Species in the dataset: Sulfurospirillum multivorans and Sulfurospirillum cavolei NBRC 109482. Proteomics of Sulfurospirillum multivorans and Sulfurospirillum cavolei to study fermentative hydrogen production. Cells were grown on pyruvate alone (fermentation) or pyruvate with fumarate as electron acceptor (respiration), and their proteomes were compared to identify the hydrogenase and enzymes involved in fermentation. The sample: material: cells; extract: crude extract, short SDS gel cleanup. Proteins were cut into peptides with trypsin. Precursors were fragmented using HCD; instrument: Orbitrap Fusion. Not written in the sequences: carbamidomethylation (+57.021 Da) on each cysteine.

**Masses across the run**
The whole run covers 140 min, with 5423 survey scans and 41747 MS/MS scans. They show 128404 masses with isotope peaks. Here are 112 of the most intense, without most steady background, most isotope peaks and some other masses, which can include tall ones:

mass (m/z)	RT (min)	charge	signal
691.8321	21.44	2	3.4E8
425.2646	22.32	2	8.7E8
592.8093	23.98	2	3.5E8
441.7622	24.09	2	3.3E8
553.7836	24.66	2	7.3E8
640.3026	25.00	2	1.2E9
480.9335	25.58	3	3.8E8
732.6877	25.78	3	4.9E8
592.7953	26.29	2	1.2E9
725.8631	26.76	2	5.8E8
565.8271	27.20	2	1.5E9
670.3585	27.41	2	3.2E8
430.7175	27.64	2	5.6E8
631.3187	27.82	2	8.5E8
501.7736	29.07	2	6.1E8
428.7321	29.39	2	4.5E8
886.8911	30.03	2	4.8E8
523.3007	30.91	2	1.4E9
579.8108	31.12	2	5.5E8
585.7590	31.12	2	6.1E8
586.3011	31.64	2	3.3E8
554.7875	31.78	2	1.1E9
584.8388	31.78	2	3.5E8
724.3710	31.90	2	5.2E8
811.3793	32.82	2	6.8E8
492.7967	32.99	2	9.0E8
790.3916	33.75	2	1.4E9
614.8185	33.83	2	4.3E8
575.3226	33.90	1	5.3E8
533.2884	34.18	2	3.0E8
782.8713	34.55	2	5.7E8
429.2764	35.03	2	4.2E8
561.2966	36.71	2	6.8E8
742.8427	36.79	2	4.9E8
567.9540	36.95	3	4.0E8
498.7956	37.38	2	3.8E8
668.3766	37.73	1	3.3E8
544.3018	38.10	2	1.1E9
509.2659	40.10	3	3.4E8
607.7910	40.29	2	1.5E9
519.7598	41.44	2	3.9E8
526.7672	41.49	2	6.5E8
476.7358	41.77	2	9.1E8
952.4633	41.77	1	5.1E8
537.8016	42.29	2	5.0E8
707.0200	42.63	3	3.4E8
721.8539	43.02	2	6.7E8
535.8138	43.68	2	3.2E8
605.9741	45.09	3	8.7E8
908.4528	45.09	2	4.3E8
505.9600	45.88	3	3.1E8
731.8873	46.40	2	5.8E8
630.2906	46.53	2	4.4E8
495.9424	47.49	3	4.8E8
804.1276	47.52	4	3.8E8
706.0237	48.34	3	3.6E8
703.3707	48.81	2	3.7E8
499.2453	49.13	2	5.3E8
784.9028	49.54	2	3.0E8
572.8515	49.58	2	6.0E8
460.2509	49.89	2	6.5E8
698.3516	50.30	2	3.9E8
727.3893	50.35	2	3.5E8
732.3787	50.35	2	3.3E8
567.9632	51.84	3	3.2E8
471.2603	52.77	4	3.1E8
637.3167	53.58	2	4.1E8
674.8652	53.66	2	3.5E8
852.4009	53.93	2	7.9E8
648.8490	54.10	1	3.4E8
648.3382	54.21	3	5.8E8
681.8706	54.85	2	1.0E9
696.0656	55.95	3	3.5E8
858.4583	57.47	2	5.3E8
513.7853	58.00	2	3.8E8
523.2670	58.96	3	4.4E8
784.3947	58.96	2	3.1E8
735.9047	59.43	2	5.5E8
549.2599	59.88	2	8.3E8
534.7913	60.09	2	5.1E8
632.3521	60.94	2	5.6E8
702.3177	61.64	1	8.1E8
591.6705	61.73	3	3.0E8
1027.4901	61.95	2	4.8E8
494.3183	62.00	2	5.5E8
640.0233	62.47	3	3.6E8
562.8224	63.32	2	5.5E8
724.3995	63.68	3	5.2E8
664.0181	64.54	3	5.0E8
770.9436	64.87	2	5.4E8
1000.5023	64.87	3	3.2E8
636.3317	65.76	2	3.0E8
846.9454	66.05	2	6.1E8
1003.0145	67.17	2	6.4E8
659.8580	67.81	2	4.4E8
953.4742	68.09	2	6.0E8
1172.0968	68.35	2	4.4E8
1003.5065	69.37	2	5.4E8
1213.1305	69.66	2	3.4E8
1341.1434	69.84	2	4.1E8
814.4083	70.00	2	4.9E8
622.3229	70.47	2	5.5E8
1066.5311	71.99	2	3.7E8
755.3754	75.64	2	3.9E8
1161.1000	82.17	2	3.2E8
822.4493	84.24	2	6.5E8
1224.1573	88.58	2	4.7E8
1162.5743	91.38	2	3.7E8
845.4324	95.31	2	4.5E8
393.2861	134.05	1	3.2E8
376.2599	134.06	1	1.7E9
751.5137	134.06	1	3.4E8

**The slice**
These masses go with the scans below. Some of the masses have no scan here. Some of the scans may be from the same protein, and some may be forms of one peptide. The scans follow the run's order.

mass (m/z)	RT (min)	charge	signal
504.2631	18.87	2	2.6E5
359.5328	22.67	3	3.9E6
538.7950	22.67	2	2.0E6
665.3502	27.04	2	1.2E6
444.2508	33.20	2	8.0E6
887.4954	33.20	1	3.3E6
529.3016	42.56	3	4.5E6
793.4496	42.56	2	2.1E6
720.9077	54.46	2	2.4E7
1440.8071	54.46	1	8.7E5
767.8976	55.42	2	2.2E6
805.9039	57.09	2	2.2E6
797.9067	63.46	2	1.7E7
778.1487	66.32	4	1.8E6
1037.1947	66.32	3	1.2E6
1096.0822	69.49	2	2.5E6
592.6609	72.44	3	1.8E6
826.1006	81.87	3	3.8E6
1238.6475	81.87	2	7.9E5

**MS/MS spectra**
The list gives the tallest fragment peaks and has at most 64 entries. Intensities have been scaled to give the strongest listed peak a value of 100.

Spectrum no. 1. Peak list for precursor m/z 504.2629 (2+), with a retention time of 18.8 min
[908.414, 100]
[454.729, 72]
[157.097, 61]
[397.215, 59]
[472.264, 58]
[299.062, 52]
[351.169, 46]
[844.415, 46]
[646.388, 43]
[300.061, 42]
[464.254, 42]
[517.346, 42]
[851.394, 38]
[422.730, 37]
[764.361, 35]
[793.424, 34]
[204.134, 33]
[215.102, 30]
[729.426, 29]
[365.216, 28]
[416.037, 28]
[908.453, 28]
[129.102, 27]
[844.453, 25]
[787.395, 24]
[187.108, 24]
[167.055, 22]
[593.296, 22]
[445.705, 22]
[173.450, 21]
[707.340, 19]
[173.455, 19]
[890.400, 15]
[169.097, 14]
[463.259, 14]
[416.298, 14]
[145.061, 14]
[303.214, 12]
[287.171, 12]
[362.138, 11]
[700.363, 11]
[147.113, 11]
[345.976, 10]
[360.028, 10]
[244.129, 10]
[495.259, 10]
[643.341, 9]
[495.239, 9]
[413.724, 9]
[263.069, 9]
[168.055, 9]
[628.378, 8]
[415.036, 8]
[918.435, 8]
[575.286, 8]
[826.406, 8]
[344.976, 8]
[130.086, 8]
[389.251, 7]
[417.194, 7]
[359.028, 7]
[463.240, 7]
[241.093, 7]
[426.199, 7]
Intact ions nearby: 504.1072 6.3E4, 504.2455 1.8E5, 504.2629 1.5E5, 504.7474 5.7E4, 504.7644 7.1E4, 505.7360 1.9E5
What it could be:
#1 VDM[Oxidation]ETIRK - very high
Assigned peaks: 129.102 = y1-H2O | 130.086 = y1-NH3 | 147.113 = y1 | 187.108 = a2 | 215.102 = b2 | 303.214 = y2 | 362.138 = b3 | 365.216 = y6-CH4SO++ | 397.215 = y6++ | 416.298 = y3 | 422.730 = y7-CH4SO++ | 454.729 = y7++ | 472.264 = parent-CH4SO++ | 495.259 = parent-H2O++ | 517.346 = y4 | 628.378 = y5-H2O | 646.388 = y5 | 729.426 = y6-CH4SO | 793.424 = y6 | 844.453 = y7-CH4SO | 908.453 = y7
Further peaks fit a co-eluting peptide: VGSGNEIM[Oxidation]GK (2+), giving 157.097 = b2 | 204.134 = y2 | 244.129 = b3 | 351.169 = y3 | 464.254 = y4 | 593.296 = y5 | 707.340 = y6 | 764.361 = y7 | 851.394 = y8 | 908.414 = y9

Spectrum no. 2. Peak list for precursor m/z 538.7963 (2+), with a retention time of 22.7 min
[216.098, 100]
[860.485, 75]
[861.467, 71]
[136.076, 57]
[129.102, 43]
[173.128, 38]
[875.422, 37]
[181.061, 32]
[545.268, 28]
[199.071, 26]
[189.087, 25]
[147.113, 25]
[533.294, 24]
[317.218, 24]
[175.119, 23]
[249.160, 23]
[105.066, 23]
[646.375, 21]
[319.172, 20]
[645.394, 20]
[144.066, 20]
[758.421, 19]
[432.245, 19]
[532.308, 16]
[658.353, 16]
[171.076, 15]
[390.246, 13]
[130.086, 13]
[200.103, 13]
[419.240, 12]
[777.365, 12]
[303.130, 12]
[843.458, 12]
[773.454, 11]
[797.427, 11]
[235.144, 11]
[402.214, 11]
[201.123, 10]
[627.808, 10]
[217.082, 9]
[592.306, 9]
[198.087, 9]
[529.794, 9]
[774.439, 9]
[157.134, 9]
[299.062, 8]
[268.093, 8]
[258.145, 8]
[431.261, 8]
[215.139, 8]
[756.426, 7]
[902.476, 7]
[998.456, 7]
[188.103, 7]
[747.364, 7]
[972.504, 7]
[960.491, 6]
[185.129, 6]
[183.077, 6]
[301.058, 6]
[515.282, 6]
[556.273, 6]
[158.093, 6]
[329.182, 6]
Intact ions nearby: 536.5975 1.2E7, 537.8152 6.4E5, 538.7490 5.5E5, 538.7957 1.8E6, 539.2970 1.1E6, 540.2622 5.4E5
What it could be:
#1 SQSQLTNGLK isolated at M+1 - high
Assigned peaks: 129.102 = y1-H2O | 130.086 = y1-NH3 | 147.113 = y1 | 188.103 = a2 | 198.087 = b2-H2O | 199.071 = b2-NH3 | 216.098 = b2 | 258.145 = y5-NH3++ | 303.130 = b3 | 317.218 = y3 | 329.182 = int. SQL | 431.261 = y4 | 515.282 = y5-NH3 | 532.308 = y5 | 645.394 = y6 | 756.426 = y7-NH3 | 773.454 = y7 | 843.458 = y8-NH3 | 860.485 = y8
Further peaks fit a co-eluting peptide: VYRIPEGSR (2+), giving 175.119 = y1 | 319.172 = y3 | 419.240 = b3 | 545.268 = y5 | 658.353 = y6 | 758.421 = b6 | 902.476 = b8

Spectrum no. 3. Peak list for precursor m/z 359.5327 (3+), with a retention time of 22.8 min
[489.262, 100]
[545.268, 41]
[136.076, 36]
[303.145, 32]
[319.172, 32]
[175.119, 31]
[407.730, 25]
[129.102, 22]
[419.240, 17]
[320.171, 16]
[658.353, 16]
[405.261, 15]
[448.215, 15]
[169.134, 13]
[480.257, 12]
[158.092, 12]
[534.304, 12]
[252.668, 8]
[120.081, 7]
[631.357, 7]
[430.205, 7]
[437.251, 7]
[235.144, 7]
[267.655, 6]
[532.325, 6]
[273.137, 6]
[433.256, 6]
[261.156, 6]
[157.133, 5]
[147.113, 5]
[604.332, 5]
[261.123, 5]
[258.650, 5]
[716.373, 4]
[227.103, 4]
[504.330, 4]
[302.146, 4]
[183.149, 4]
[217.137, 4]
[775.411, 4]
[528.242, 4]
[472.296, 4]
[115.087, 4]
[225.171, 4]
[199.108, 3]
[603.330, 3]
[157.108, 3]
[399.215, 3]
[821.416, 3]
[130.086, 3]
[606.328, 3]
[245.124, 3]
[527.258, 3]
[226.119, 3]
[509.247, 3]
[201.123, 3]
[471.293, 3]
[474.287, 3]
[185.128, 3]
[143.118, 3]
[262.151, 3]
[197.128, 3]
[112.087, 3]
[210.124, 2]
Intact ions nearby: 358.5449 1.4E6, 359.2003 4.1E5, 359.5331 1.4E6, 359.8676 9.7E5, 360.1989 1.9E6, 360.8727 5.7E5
What it could be:
#1 VYRIPEGSR - very high
Assigned peaks: 112.087 = imm(R-NH3) | 136.076 = imm(Y) | 157.108 = y1-H2O | 158.092 = y1-NH3 | 175.119 = y1 | 199.108 = int. PE-CO | 210.124 = b3++ | 227.103 = int. PE | 235.144 = a2 | 262.151 = y2 | 273.137 = y5++ | 302.146 = y3-NH3 | 319.172 = y3 | 320.171 = int. YR | 399.215 = b7-H2O++ | 407.730 = y7++ | 419.240 = b3 | 430.205 = y4-H2O | 433.256 = int. YRI | 448.215 = y4 | 480.257 = y8-H2O++ | 489.262 = y8++ | 504.330 = a4 | 527.258 = y5-H2O | 528.242 = y5-NH3 | 532.325 = b4 | 545.268 = y5 | 658.353 = y6

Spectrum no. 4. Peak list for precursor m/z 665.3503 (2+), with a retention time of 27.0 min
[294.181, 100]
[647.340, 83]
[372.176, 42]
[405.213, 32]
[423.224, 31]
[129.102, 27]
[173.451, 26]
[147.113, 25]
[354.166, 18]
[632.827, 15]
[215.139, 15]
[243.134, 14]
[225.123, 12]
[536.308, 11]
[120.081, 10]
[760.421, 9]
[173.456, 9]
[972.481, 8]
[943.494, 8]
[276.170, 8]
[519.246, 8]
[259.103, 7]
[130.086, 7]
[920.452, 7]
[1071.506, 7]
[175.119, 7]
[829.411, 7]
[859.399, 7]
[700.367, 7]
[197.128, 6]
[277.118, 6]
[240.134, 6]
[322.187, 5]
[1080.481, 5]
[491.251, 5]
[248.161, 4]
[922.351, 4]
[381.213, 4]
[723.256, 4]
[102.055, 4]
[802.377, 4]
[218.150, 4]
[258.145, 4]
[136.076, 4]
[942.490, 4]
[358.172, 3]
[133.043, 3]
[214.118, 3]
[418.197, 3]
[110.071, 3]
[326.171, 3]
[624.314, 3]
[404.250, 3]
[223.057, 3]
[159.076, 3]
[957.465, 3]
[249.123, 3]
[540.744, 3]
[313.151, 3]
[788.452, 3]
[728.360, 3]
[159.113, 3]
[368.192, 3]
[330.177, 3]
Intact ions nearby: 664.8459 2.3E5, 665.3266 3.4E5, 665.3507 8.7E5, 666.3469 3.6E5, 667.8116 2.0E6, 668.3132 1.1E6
What it could be: not identified

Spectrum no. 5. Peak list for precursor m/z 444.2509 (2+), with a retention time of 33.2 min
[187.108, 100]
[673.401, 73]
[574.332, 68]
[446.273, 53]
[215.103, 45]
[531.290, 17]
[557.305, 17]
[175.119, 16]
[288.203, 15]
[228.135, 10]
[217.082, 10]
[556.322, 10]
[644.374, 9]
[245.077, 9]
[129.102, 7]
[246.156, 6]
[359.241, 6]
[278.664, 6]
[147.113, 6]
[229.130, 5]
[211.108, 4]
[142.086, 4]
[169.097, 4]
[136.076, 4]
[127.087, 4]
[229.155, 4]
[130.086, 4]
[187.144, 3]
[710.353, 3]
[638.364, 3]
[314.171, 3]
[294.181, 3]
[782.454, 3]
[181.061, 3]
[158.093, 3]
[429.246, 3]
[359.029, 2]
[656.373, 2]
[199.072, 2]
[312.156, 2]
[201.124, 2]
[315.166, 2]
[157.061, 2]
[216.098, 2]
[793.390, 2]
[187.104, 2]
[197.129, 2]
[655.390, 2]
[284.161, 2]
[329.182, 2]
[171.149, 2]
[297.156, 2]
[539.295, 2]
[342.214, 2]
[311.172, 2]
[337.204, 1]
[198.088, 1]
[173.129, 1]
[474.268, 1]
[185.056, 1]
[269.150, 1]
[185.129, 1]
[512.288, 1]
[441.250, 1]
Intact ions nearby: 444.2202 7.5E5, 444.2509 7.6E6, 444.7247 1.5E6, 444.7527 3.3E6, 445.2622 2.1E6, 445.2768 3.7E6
What it could be:
#1 DVVQSLAR - very high
Assigned peaks: 158.093 = y1-NH3 | 173.129 = int. SL-CO | 175.119 = y1 | 185.129 = int. LA | 187.108 = a2 | 198.088 = int. QS-H2O | 201.124 = int. SL | 215.103 = b2 | 216.098 = int. QS | 228.135 = int. VQ | 229.130 = y2-NH3 | 246.156 = y2 | 278.664 = y5-H2O++ | 297.156 = int. VQS-H2O | 311.172 = int. QSL-H2O | 314.171 = b3 | 315.166 = int. VQS | 329.182 = int. QSL | 337.204 = y6++ | 342.214 = y3-NH3 | 359.241 = y3 | 429.246 = y4-NH3 | 446.273 = y4 | 556.322 = y5-H2O | 557.305 = y5-NH3 | 574.332 = y5 | 655.390 = y6-H2O | 656.373 = y6-NH3 | 673.401 = y6

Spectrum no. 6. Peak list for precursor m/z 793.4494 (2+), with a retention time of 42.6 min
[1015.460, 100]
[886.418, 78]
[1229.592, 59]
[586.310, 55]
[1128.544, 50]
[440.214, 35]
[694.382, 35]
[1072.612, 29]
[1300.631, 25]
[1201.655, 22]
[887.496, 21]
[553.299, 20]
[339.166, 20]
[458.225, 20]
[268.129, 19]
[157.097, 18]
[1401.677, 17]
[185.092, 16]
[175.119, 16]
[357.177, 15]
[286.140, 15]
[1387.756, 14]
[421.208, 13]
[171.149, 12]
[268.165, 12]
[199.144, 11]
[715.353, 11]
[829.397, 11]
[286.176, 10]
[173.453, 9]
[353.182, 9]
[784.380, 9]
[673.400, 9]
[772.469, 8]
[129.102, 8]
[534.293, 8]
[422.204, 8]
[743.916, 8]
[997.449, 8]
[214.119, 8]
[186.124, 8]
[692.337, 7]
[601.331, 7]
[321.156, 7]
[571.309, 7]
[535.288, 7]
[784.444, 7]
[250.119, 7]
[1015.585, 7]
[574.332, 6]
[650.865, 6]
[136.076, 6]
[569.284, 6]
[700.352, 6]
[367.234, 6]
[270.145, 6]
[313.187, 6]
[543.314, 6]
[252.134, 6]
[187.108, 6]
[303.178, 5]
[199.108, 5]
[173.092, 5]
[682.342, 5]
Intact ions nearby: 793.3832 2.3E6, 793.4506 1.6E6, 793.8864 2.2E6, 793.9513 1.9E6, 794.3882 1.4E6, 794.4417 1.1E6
Compared with scan 5, this peptide measures about 698.40 Da heavier. The peaks in common include that scan's y1, y5 and y6.
What it could be:
#1 VVSVEGKDVVQSLAR - very high
Assigned peaks: 171.149 = a2 | 175.119 = y1 | 199.144 = b2 | 268.165 = b3-H2O | 286.176 = b3 | 367.234 = b4-H2O | 543.314 = a6 | 553.299 = b6-H2O | 571.309 = b6 | 574.332 = y5 | 601.331 = y11++ | 650.865 = y12++ | 673.400 = y6 | 694.382 = y13++ | 743.916 = y14++ | 772.469 = y7 | 784.444 = parent-H2O++ | 887.496 = y8 | 1015.585 = y9 | 1072.612 = y10 | 1201.655 = y11 | 1387.756 = y13
Further peaks fit a co-eluting peptide: SPTATIEGNEPWQR (2+), giving 185.092 = b2 | 286.140 = b3 | 303.178 = y2 | 357.177 = b4 | 458.225 = b5 | 586.310 = y4 | 700.352 = b7 | 715.353 = y5 | 829.397 = y6 | 886.418 = y7 | 1015.460 = y8 | 1128.544 = y9 | 1229.592 = y10 | 1300.631 = y11 | 1401.677 = y12

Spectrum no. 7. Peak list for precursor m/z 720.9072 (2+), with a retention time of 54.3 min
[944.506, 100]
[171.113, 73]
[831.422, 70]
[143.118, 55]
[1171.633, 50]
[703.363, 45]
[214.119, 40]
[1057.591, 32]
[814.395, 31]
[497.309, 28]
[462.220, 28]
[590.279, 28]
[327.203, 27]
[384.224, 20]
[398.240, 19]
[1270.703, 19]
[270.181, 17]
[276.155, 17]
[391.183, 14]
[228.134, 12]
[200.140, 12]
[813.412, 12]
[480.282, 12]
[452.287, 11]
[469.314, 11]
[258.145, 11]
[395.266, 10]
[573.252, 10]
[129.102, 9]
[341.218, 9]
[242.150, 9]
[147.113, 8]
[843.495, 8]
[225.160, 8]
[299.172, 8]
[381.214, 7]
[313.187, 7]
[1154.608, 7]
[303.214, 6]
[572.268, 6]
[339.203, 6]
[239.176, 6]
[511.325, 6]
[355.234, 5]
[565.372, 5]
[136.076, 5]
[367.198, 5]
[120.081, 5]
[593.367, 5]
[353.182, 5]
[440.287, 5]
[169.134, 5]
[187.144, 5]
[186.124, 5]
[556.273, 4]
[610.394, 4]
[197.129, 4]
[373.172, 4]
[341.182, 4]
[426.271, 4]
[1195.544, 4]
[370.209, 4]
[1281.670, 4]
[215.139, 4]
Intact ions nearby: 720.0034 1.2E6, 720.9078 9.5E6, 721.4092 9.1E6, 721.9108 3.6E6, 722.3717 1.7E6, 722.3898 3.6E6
What it could be:
#1 AVVNLIQLQADEK - very high
Assigned peaks: 129.102 = y1-H2O | 143.118 = a2 | 147.113 = y1 | 171.113 = b2 | 186.124 = int. VN-CO | 200.140 = int. NL-CO | 214.119 = int. VN | 228.134 = int. NL | 242.150 = int. IQ | 258.145 = y2-H2O | 270.181 = b3 | 276.155 = y2 | 313.187 = int. VVN | 327.203 = int. VNL | 341.218 = int. NLI | 355.234 = int. LIQ | 367.198 = b4-NH3 | 370.209 = int. QLQ | 373.172 = y3-H2O | 384.224 = b4 | 391.183 = y3 | 426.271 = int. VVNL | 440.287 = int. VNLI | 462.220 = y4 | 469.314 = a5 | 480.282 = b5-NH3 | 497.309 = b5 | 572.268 = y5-H2O | 573.252 = y5-NH3 | 590.279 = y5 | 593.367 = b6-NH3 | 610.394 = b6 | 703.363 = y6 | 813.412 = y7-H2O | 814.395 = y7-NH3 | 831.422 = y7 | 944.506 = y8 | 1057.591 = y9 | 1154.608 = y10-NH3 | 1171.633 = y10 | 1270.703 = y11

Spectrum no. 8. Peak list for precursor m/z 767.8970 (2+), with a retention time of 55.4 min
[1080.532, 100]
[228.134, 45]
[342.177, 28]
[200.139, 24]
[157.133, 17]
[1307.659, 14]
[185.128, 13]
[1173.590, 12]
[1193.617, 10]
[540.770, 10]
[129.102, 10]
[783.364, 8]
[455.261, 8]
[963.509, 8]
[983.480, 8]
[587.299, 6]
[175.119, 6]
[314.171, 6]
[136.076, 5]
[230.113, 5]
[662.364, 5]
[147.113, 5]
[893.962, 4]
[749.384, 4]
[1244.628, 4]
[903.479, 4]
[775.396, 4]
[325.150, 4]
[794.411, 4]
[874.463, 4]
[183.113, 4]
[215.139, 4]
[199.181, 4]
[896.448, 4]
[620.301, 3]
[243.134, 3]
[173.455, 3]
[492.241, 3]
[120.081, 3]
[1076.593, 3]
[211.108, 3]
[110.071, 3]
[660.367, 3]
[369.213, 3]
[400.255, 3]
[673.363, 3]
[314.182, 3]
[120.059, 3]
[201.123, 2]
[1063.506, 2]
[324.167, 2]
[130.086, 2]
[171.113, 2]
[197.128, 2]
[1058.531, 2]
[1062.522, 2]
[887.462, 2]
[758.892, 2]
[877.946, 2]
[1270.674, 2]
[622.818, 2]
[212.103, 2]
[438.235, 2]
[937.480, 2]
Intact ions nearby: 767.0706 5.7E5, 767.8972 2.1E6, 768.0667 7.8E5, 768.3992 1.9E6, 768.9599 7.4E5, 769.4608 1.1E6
What it could be:
#1 NLNLPSLYQSTER - very high
Assigned peaks: 136.076 = imm(Y) | 175.119 = y1 | 183.113 = int. SL-H2O | 200.139 = a2 | 201.123 = int. SL | 211.108 = b2-NH3 | 228.134 = b2 | 314.182 = a3 | 324.167 = b3-H2O | 325.150 = b3-NH3 | 342.177 = b3 | 438.235 = b4-NH3 | 455.261 = b4 | 492.241 = y4 | 540.770 = y9++ | 620.301 = y5 | 758.892 = parent-H2O++ | 783.364 = y6 | 896.448 = y7 | 983.480 = y8 | 1062.522 = y9-H2O | 1063.506 = y9-NH3 | 1080.532 = y9 | 1193.617 = y10 | 1307.659 = y11

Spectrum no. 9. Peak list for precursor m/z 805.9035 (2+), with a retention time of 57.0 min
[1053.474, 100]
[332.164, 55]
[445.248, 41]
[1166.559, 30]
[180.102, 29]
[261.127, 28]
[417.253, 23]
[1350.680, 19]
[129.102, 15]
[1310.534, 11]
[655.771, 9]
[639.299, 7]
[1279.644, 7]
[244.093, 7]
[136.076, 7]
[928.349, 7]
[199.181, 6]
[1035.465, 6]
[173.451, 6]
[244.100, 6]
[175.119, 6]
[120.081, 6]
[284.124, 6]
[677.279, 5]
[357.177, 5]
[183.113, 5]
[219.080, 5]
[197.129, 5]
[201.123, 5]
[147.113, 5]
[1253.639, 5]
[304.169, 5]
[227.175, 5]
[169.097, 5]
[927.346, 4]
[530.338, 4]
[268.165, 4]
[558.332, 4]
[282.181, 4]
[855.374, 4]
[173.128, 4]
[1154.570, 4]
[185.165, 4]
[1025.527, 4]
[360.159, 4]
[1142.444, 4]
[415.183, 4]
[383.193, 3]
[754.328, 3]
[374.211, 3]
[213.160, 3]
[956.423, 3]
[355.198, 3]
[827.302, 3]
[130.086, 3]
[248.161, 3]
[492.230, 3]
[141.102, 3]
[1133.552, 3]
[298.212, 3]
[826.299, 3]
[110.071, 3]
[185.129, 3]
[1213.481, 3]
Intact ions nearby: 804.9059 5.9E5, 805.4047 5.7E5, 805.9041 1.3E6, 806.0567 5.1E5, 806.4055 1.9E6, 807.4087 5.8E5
What it could be:
#1 IM[Oxidation]AIIPTTDFDETK - very high
Assigned peaks: 120.081 = imm(F) | 129.102 = y1-H2O | 130.086 = y1-NH3 | 147.113 = y1 | 185.129 = int. AI | 197.129 = b2-CH4SO | 199.181 = int. II-CO | 219.080 = int. M[Oxidation]A | 227.175 = int. II | 248.161 = y2 | 261.127 = b2 | 268.165 = b3-CH4SO | 298.212 = int. AII | 304.169 = a3 | 332.164 = b3 | 415.183 = int. PTTD | 417.253 = a4 | 445.248 = b4 | 492.230 = y4 | 530.338 = a5 | 558.332 = b5 | 639.299 = y5 | 677.279 = int. PTTDFD | 754.328 = y6 | 855.374 = y7 | 956.423 = y8 | 1035.465 = y9-H2O | 1053.474 = y9 | 1166.559 = y10 | 1279.644 = y11 | 1350.680 = y12

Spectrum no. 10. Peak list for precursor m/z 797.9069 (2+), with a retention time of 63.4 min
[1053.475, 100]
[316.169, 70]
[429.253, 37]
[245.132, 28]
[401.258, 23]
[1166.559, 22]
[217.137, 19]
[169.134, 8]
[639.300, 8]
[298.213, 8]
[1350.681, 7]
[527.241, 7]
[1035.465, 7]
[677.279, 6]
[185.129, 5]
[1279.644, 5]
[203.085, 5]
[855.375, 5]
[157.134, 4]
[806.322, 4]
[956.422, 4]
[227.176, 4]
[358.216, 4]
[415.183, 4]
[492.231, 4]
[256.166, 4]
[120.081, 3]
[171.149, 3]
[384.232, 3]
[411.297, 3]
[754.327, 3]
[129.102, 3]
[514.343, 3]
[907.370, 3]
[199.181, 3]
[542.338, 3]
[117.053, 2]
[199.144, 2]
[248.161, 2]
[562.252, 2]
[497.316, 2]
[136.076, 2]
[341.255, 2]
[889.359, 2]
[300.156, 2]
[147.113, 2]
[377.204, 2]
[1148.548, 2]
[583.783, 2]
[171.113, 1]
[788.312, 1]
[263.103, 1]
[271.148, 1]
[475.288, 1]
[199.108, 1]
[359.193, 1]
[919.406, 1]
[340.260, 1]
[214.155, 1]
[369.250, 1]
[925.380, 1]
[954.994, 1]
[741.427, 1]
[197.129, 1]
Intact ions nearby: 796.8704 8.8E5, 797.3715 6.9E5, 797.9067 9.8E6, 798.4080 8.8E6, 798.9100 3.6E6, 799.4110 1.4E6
Compared with scan 9, this peptide measures about 15.99 Da lighter. Recurring here: scan 9's y5, y6, y7, y8, y9, y10, y11 and y12. Moved by the same mass: scan 9's b2 to 245.132, b3 to 316.169, b4 to 429.253, b5 to 542.338.
What it could be:
#1 IMAIIPTTDFDETK - very high
Assigned peaks: 120.081 = imm(F) | 129.102 = y1-H2O | 147.113 = y1 | 157.134 = int. AI-CO | 171.113 = int. PT-CO | 185.129 = int. AI | 199.108 = int. PT | 199.181 = int. II-CO | 203.085 = int. MA | 217.137 = a2 | 227.176 = int. II | 245.132 = b2 | 248.161 = y2 | 263.103 = int. DF | 298.213 = int. AII | 300.156 = int. PTT | 316.169 = b3 | 359.193 = y3-H2O | 377.204 = y3 | 401.258 = a4 | 415.183 = int. PTTD | 429.253 = b4 | 492.231 = y4 | 514.343 = a5 | 527.241 = y9++ | 542.338 = b5 | 562.252 = int. PTTDF | 583.783 = y10++ | 639.300 = y5 | 677.279 = int. PTTDFD | 754.327 = y6 | 855.375 = y7 | 956.422 = y8 | 1035.465 = y9-H2O | 1053.475 = y9 | 1148.548 = y10-H2O | 1166.559 = y10 | 1279.644 = y11 | 1350.681 = y12

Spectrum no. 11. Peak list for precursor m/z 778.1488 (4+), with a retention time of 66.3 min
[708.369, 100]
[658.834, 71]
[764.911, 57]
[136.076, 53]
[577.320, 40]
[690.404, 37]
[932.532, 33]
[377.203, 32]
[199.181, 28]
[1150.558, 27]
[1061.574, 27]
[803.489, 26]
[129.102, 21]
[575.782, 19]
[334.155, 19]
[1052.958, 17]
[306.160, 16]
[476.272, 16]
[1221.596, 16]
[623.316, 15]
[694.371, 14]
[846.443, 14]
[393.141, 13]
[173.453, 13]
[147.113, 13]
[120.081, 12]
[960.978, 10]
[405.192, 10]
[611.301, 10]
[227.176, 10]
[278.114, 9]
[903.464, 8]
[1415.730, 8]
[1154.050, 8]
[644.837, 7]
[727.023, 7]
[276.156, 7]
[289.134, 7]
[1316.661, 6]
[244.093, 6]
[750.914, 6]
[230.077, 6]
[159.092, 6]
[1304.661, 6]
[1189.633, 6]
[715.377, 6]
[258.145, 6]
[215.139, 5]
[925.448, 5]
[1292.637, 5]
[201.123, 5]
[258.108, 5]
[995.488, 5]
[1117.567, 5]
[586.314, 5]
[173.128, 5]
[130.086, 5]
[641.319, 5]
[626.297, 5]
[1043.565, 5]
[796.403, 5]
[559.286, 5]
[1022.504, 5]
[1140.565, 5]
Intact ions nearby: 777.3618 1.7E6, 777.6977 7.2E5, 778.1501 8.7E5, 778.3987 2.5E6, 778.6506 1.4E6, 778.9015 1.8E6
What it could be:
#1 FKEENDRVVGAAVIYNDQEELLTVTEK - very high
Assigned peaks: 120.081 = imm(F) | 129.102 = y1-H2O | 130.086 = y1-NH3 | 136.076 = imm(Y) | 147.113 = y1 | 173.128 = int. TV-CO | 199.181 = int. LL-CO | 201.123 = int. TV | 215.139 = int. LT | 227.176 = int. LL | 230.077 = int. ND | 244.093 = int. EN | 258.108 = int. QE | 258.145 = y2-H2O | 276.156 = y2 | 278.114 = int. YN | 377.203 = y3 | 393.141 = int. YND | 476.272 = y4 | 559.286 = b9++ | 577.320 = y5 | 586.314 = y10-H2O++ | 623.316 = b11++ | 658.834 = b12++ | 690.404 = y6 | 708.369 = b13++ | 764.911 = b14++ | 803.489 = y7 | 846.443 = b15++ | 903.464 = b16++ | 932.532 = y8 | 960.978 = b17++ | 1043.565 = y9-H2O | 1061.574 = y9 | 1117.567 = b9 | 1154.050 = b20++ | 1189.633 = y10 | 1304.661 = y11 | 1316.661 = b12 | 1415.730 = b13
Further peaks fit a co-eluting peptide: WFAPQEAVMNFSK (2+), giving 334.155 = b2 | 405.192 = b3 | 626.297 = y5 | 796.403 = y7 | 925.448 = y8 | 1150.558 = y10 | 1221.596 = y11

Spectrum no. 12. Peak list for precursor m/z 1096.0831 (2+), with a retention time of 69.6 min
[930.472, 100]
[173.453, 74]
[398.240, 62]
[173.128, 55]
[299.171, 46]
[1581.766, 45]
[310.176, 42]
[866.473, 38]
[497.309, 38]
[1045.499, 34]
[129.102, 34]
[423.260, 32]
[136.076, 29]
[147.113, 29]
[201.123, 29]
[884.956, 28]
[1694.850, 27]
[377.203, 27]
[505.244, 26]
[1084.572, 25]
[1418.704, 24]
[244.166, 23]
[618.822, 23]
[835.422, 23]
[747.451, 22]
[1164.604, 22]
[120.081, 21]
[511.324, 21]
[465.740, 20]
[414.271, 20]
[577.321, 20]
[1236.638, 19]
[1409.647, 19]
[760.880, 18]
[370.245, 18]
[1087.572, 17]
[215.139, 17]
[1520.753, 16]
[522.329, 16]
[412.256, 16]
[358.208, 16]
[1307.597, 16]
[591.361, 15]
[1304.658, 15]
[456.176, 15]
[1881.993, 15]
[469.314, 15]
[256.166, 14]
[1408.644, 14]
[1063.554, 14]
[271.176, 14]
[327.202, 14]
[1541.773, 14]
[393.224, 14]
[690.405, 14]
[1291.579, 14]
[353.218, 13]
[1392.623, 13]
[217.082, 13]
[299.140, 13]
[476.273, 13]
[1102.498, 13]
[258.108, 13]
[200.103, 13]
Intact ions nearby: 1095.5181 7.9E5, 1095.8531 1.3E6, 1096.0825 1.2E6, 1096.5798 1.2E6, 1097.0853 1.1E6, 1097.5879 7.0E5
Relative to scan 11, this peptide measures about 918.41 Da lighter. Recurring here: that scan's y1, y3, y4, y5, y6 and y11. Shifted by that mass: scan 11's b12 to 398.240 (b5 here), b13 to 497.309 (b6 here).
What it could be:
#1 VVGAAVIYNDQEELLTVTEK - very high
Assigned peaks: 129.102 = y1-H2O | 136.076 = imm(Y) | 147.113 = y1 | 200.103 = int. GAA | 256.166 = b3 | 299.171 = int. VGAA | 327.202 = b4 | 370.245 = a5 | 377.203 = y3 | 398.240 = b5 | 469.314 = a6 | 476.273 = y4 | 497.309 = b6 | 577.321 = y5 | 690.405 = y6 | 1087.572 = parent-NH3++ | 1304.658 = y11 | 1418.704 = y12 | 1581.766 = y13 | 1694.850 = y14

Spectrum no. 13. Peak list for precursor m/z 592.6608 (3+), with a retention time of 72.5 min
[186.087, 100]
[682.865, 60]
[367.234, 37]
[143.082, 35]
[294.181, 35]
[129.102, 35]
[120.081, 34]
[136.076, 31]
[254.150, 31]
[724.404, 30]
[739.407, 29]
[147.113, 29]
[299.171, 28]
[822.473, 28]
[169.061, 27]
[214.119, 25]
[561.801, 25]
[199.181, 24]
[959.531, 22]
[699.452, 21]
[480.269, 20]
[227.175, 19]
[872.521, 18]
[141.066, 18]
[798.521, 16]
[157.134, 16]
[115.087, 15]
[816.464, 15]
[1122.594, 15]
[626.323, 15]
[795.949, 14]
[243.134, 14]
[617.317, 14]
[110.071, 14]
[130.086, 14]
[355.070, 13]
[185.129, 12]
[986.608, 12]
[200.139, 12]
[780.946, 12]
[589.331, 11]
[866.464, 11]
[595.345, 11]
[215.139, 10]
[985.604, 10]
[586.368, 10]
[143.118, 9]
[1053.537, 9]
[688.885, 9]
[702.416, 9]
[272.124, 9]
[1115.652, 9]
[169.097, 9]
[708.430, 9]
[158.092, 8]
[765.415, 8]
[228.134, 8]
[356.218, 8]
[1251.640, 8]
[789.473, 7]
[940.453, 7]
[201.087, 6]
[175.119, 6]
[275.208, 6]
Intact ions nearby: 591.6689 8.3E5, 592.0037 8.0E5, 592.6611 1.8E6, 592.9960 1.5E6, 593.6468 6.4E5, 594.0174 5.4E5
What it could be:
#1 ANLLLEYHNLSTIFK - very high
Assigned peaks: 110.071 = imm(H) | 120.081 = imm(F) | 129.102 = y1-H2O | 130.086 = y1-NH3 | 136.076 = imm(Y) | 147.113 = y1 | 158.092 = a2 | 169.061 = b2-NH3 | 186.087 = b2 | 199.181 = int. LL-CO | 200.139 = int. NL-CO | 215.139 = int. TI | 227.175 = int. LL | 228.134 = int. NL | 243.134 = int. LE | 294.181 = y2 | 299.171 = b3 | 356.218 = int. LLE | 480.269 = y8++ | 561.801 = y9++ | 595.345 = y5 | 617.317 = y10-H2O++ | 626.323 = y10++ | 682.865 = y11++ | 708.430 = y6 | 739.407 = y12++ | 795.949 = y13++ | 822.473 = y7 | 959.531 = y8 | 1122.594 = y9 | 1251.640 = y10
Further peaks fit a co-eluting peptide: AAALANFELGLLAENKK (3+), giving 143.082 = b2 | 214.119 = b3 | 275.208 = y2 | 589.331 = y5 | 702.416 = y6 | 872.521 = y8 | 985.604 = y9

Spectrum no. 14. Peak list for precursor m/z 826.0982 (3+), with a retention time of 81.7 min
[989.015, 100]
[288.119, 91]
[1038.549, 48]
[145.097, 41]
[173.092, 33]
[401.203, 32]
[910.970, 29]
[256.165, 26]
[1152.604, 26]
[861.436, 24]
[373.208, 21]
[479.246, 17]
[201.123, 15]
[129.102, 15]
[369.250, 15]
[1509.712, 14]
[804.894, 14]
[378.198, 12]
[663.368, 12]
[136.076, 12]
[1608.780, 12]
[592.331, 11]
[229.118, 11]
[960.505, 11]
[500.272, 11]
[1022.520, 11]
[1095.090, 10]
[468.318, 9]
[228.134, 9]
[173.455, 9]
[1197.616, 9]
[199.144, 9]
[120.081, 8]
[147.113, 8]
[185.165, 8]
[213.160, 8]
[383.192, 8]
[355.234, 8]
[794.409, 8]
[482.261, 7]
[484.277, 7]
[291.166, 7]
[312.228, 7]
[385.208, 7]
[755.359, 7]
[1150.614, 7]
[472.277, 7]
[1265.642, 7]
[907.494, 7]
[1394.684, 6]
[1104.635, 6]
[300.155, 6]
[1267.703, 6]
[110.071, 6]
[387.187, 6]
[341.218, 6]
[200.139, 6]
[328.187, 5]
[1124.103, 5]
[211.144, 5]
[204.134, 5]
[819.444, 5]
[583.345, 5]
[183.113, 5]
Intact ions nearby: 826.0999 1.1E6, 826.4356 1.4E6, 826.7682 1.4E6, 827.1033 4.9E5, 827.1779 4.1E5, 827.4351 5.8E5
What it could be:
#1 TADLVGVVIVDEDKDLMALTSSGK - very high
Assigned peaks: 129.102 = y1-H2O | 145.097 = a2 | 147.113 = y1 | 173.092 = b2 | 185.165 = int. LV-CO | 199.144 = int. VV | 201.123 = int. DL-CO | 204.134 = y2 | 213.160 = int. LV | 229.118 = int. DL | 256.165 = int. VGV | 288.119 = b3 | 291.166 = y3 | 300.155 = int. ADL | 312.228 = int. VVI | 328.187 = int. DLV | 355.234 = int. VGVV | 369.250 = int. LVGV | 373.208 = a4 | 378.198 = y4 | 383.192 = b4-H2O | 385.208 = int. DLVG | 401.203 = b4 | 472.277 = a5 | 479.246 = y5 | 482.261 = b5-H2O | 500.272 = b5 | 592.331 = y6 | 663.368 = y7 | 755.359 = y14++ | 794.409 = y8 | 804.894 = y15++ | 861.436 = y16++ | 907.494 = y9 | 910.970 = y17++ | 960.505 = y18++ | 989.015 = y19++ | 1022.520 = y10 | 1038.549 = y20++ | 1095.090 = y21++ | 1150.614 = y11 | 1152.604 = y22++ | 1265.642 = y12 | 1394.684 = y13 | 1509.712 = y14 | 1608.780 = y15

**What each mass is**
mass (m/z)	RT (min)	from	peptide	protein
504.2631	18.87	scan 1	VDM[Oxidation]ETIRK	gyrA
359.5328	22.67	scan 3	VYRIPEGSR	gyrA
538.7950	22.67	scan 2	SQSQLTNGLK isolated at M+1	-
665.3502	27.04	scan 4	unknown	-
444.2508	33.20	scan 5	DVVQSLAR	gyrA
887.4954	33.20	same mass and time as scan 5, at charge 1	DVVQSLAR	gyrA
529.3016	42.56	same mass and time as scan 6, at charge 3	VVSVEGKDVVQSLAR	gyrA
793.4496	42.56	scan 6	VVSVEGKDVVQSLAR	gyrA
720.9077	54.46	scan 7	AVVNLIQLQADEK	gyrA
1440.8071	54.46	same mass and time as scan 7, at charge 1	AVVNLIQLQADEK	gyrA
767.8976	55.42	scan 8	NLNLPSLYQSTER	Hydrolase (A0AA86DZW5)
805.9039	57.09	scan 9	IM[Oxidation]AIIPTTDFDETK	gyrA
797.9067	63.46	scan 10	IMAIIPTTDFDETK	gyrA
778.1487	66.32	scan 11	FKEENDRVVGAAVIYNDQEELLTVTEK	gyrA
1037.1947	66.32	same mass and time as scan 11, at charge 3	FKEENDRVVGAAVIYNDQEELLTVTEK	gyrA
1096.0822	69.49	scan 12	VVGAAVIYNDQEELLTVTEK	gyrA
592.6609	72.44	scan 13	ANLLLEYHNLSTIFK	Hydrolase (A0AA86DZW5)
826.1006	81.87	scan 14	TADLVGVVIVDEDKDLMALTSSGK	gyrA
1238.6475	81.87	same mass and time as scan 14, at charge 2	TADLVGVVIVDEDKDLMALTSSGK	gyrA

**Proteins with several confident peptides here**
- Scans 1, 3, 5, 6, 7, 9, 10, 11, 12 and 14: 9 peptides of DNA gyrase subunit A (gyrA, A0AA86AJH5). These scans cover residues 571-579, 585-611, 694-720, 750-773, 777-784 and 794-808 of its 842 residues.
- Scans 8 and 13: 2 peptides of Hydrolase (SMUL_2015, A0AA86DZW5). These scans cover residues 38-50 and 116-130 of its 186 residues.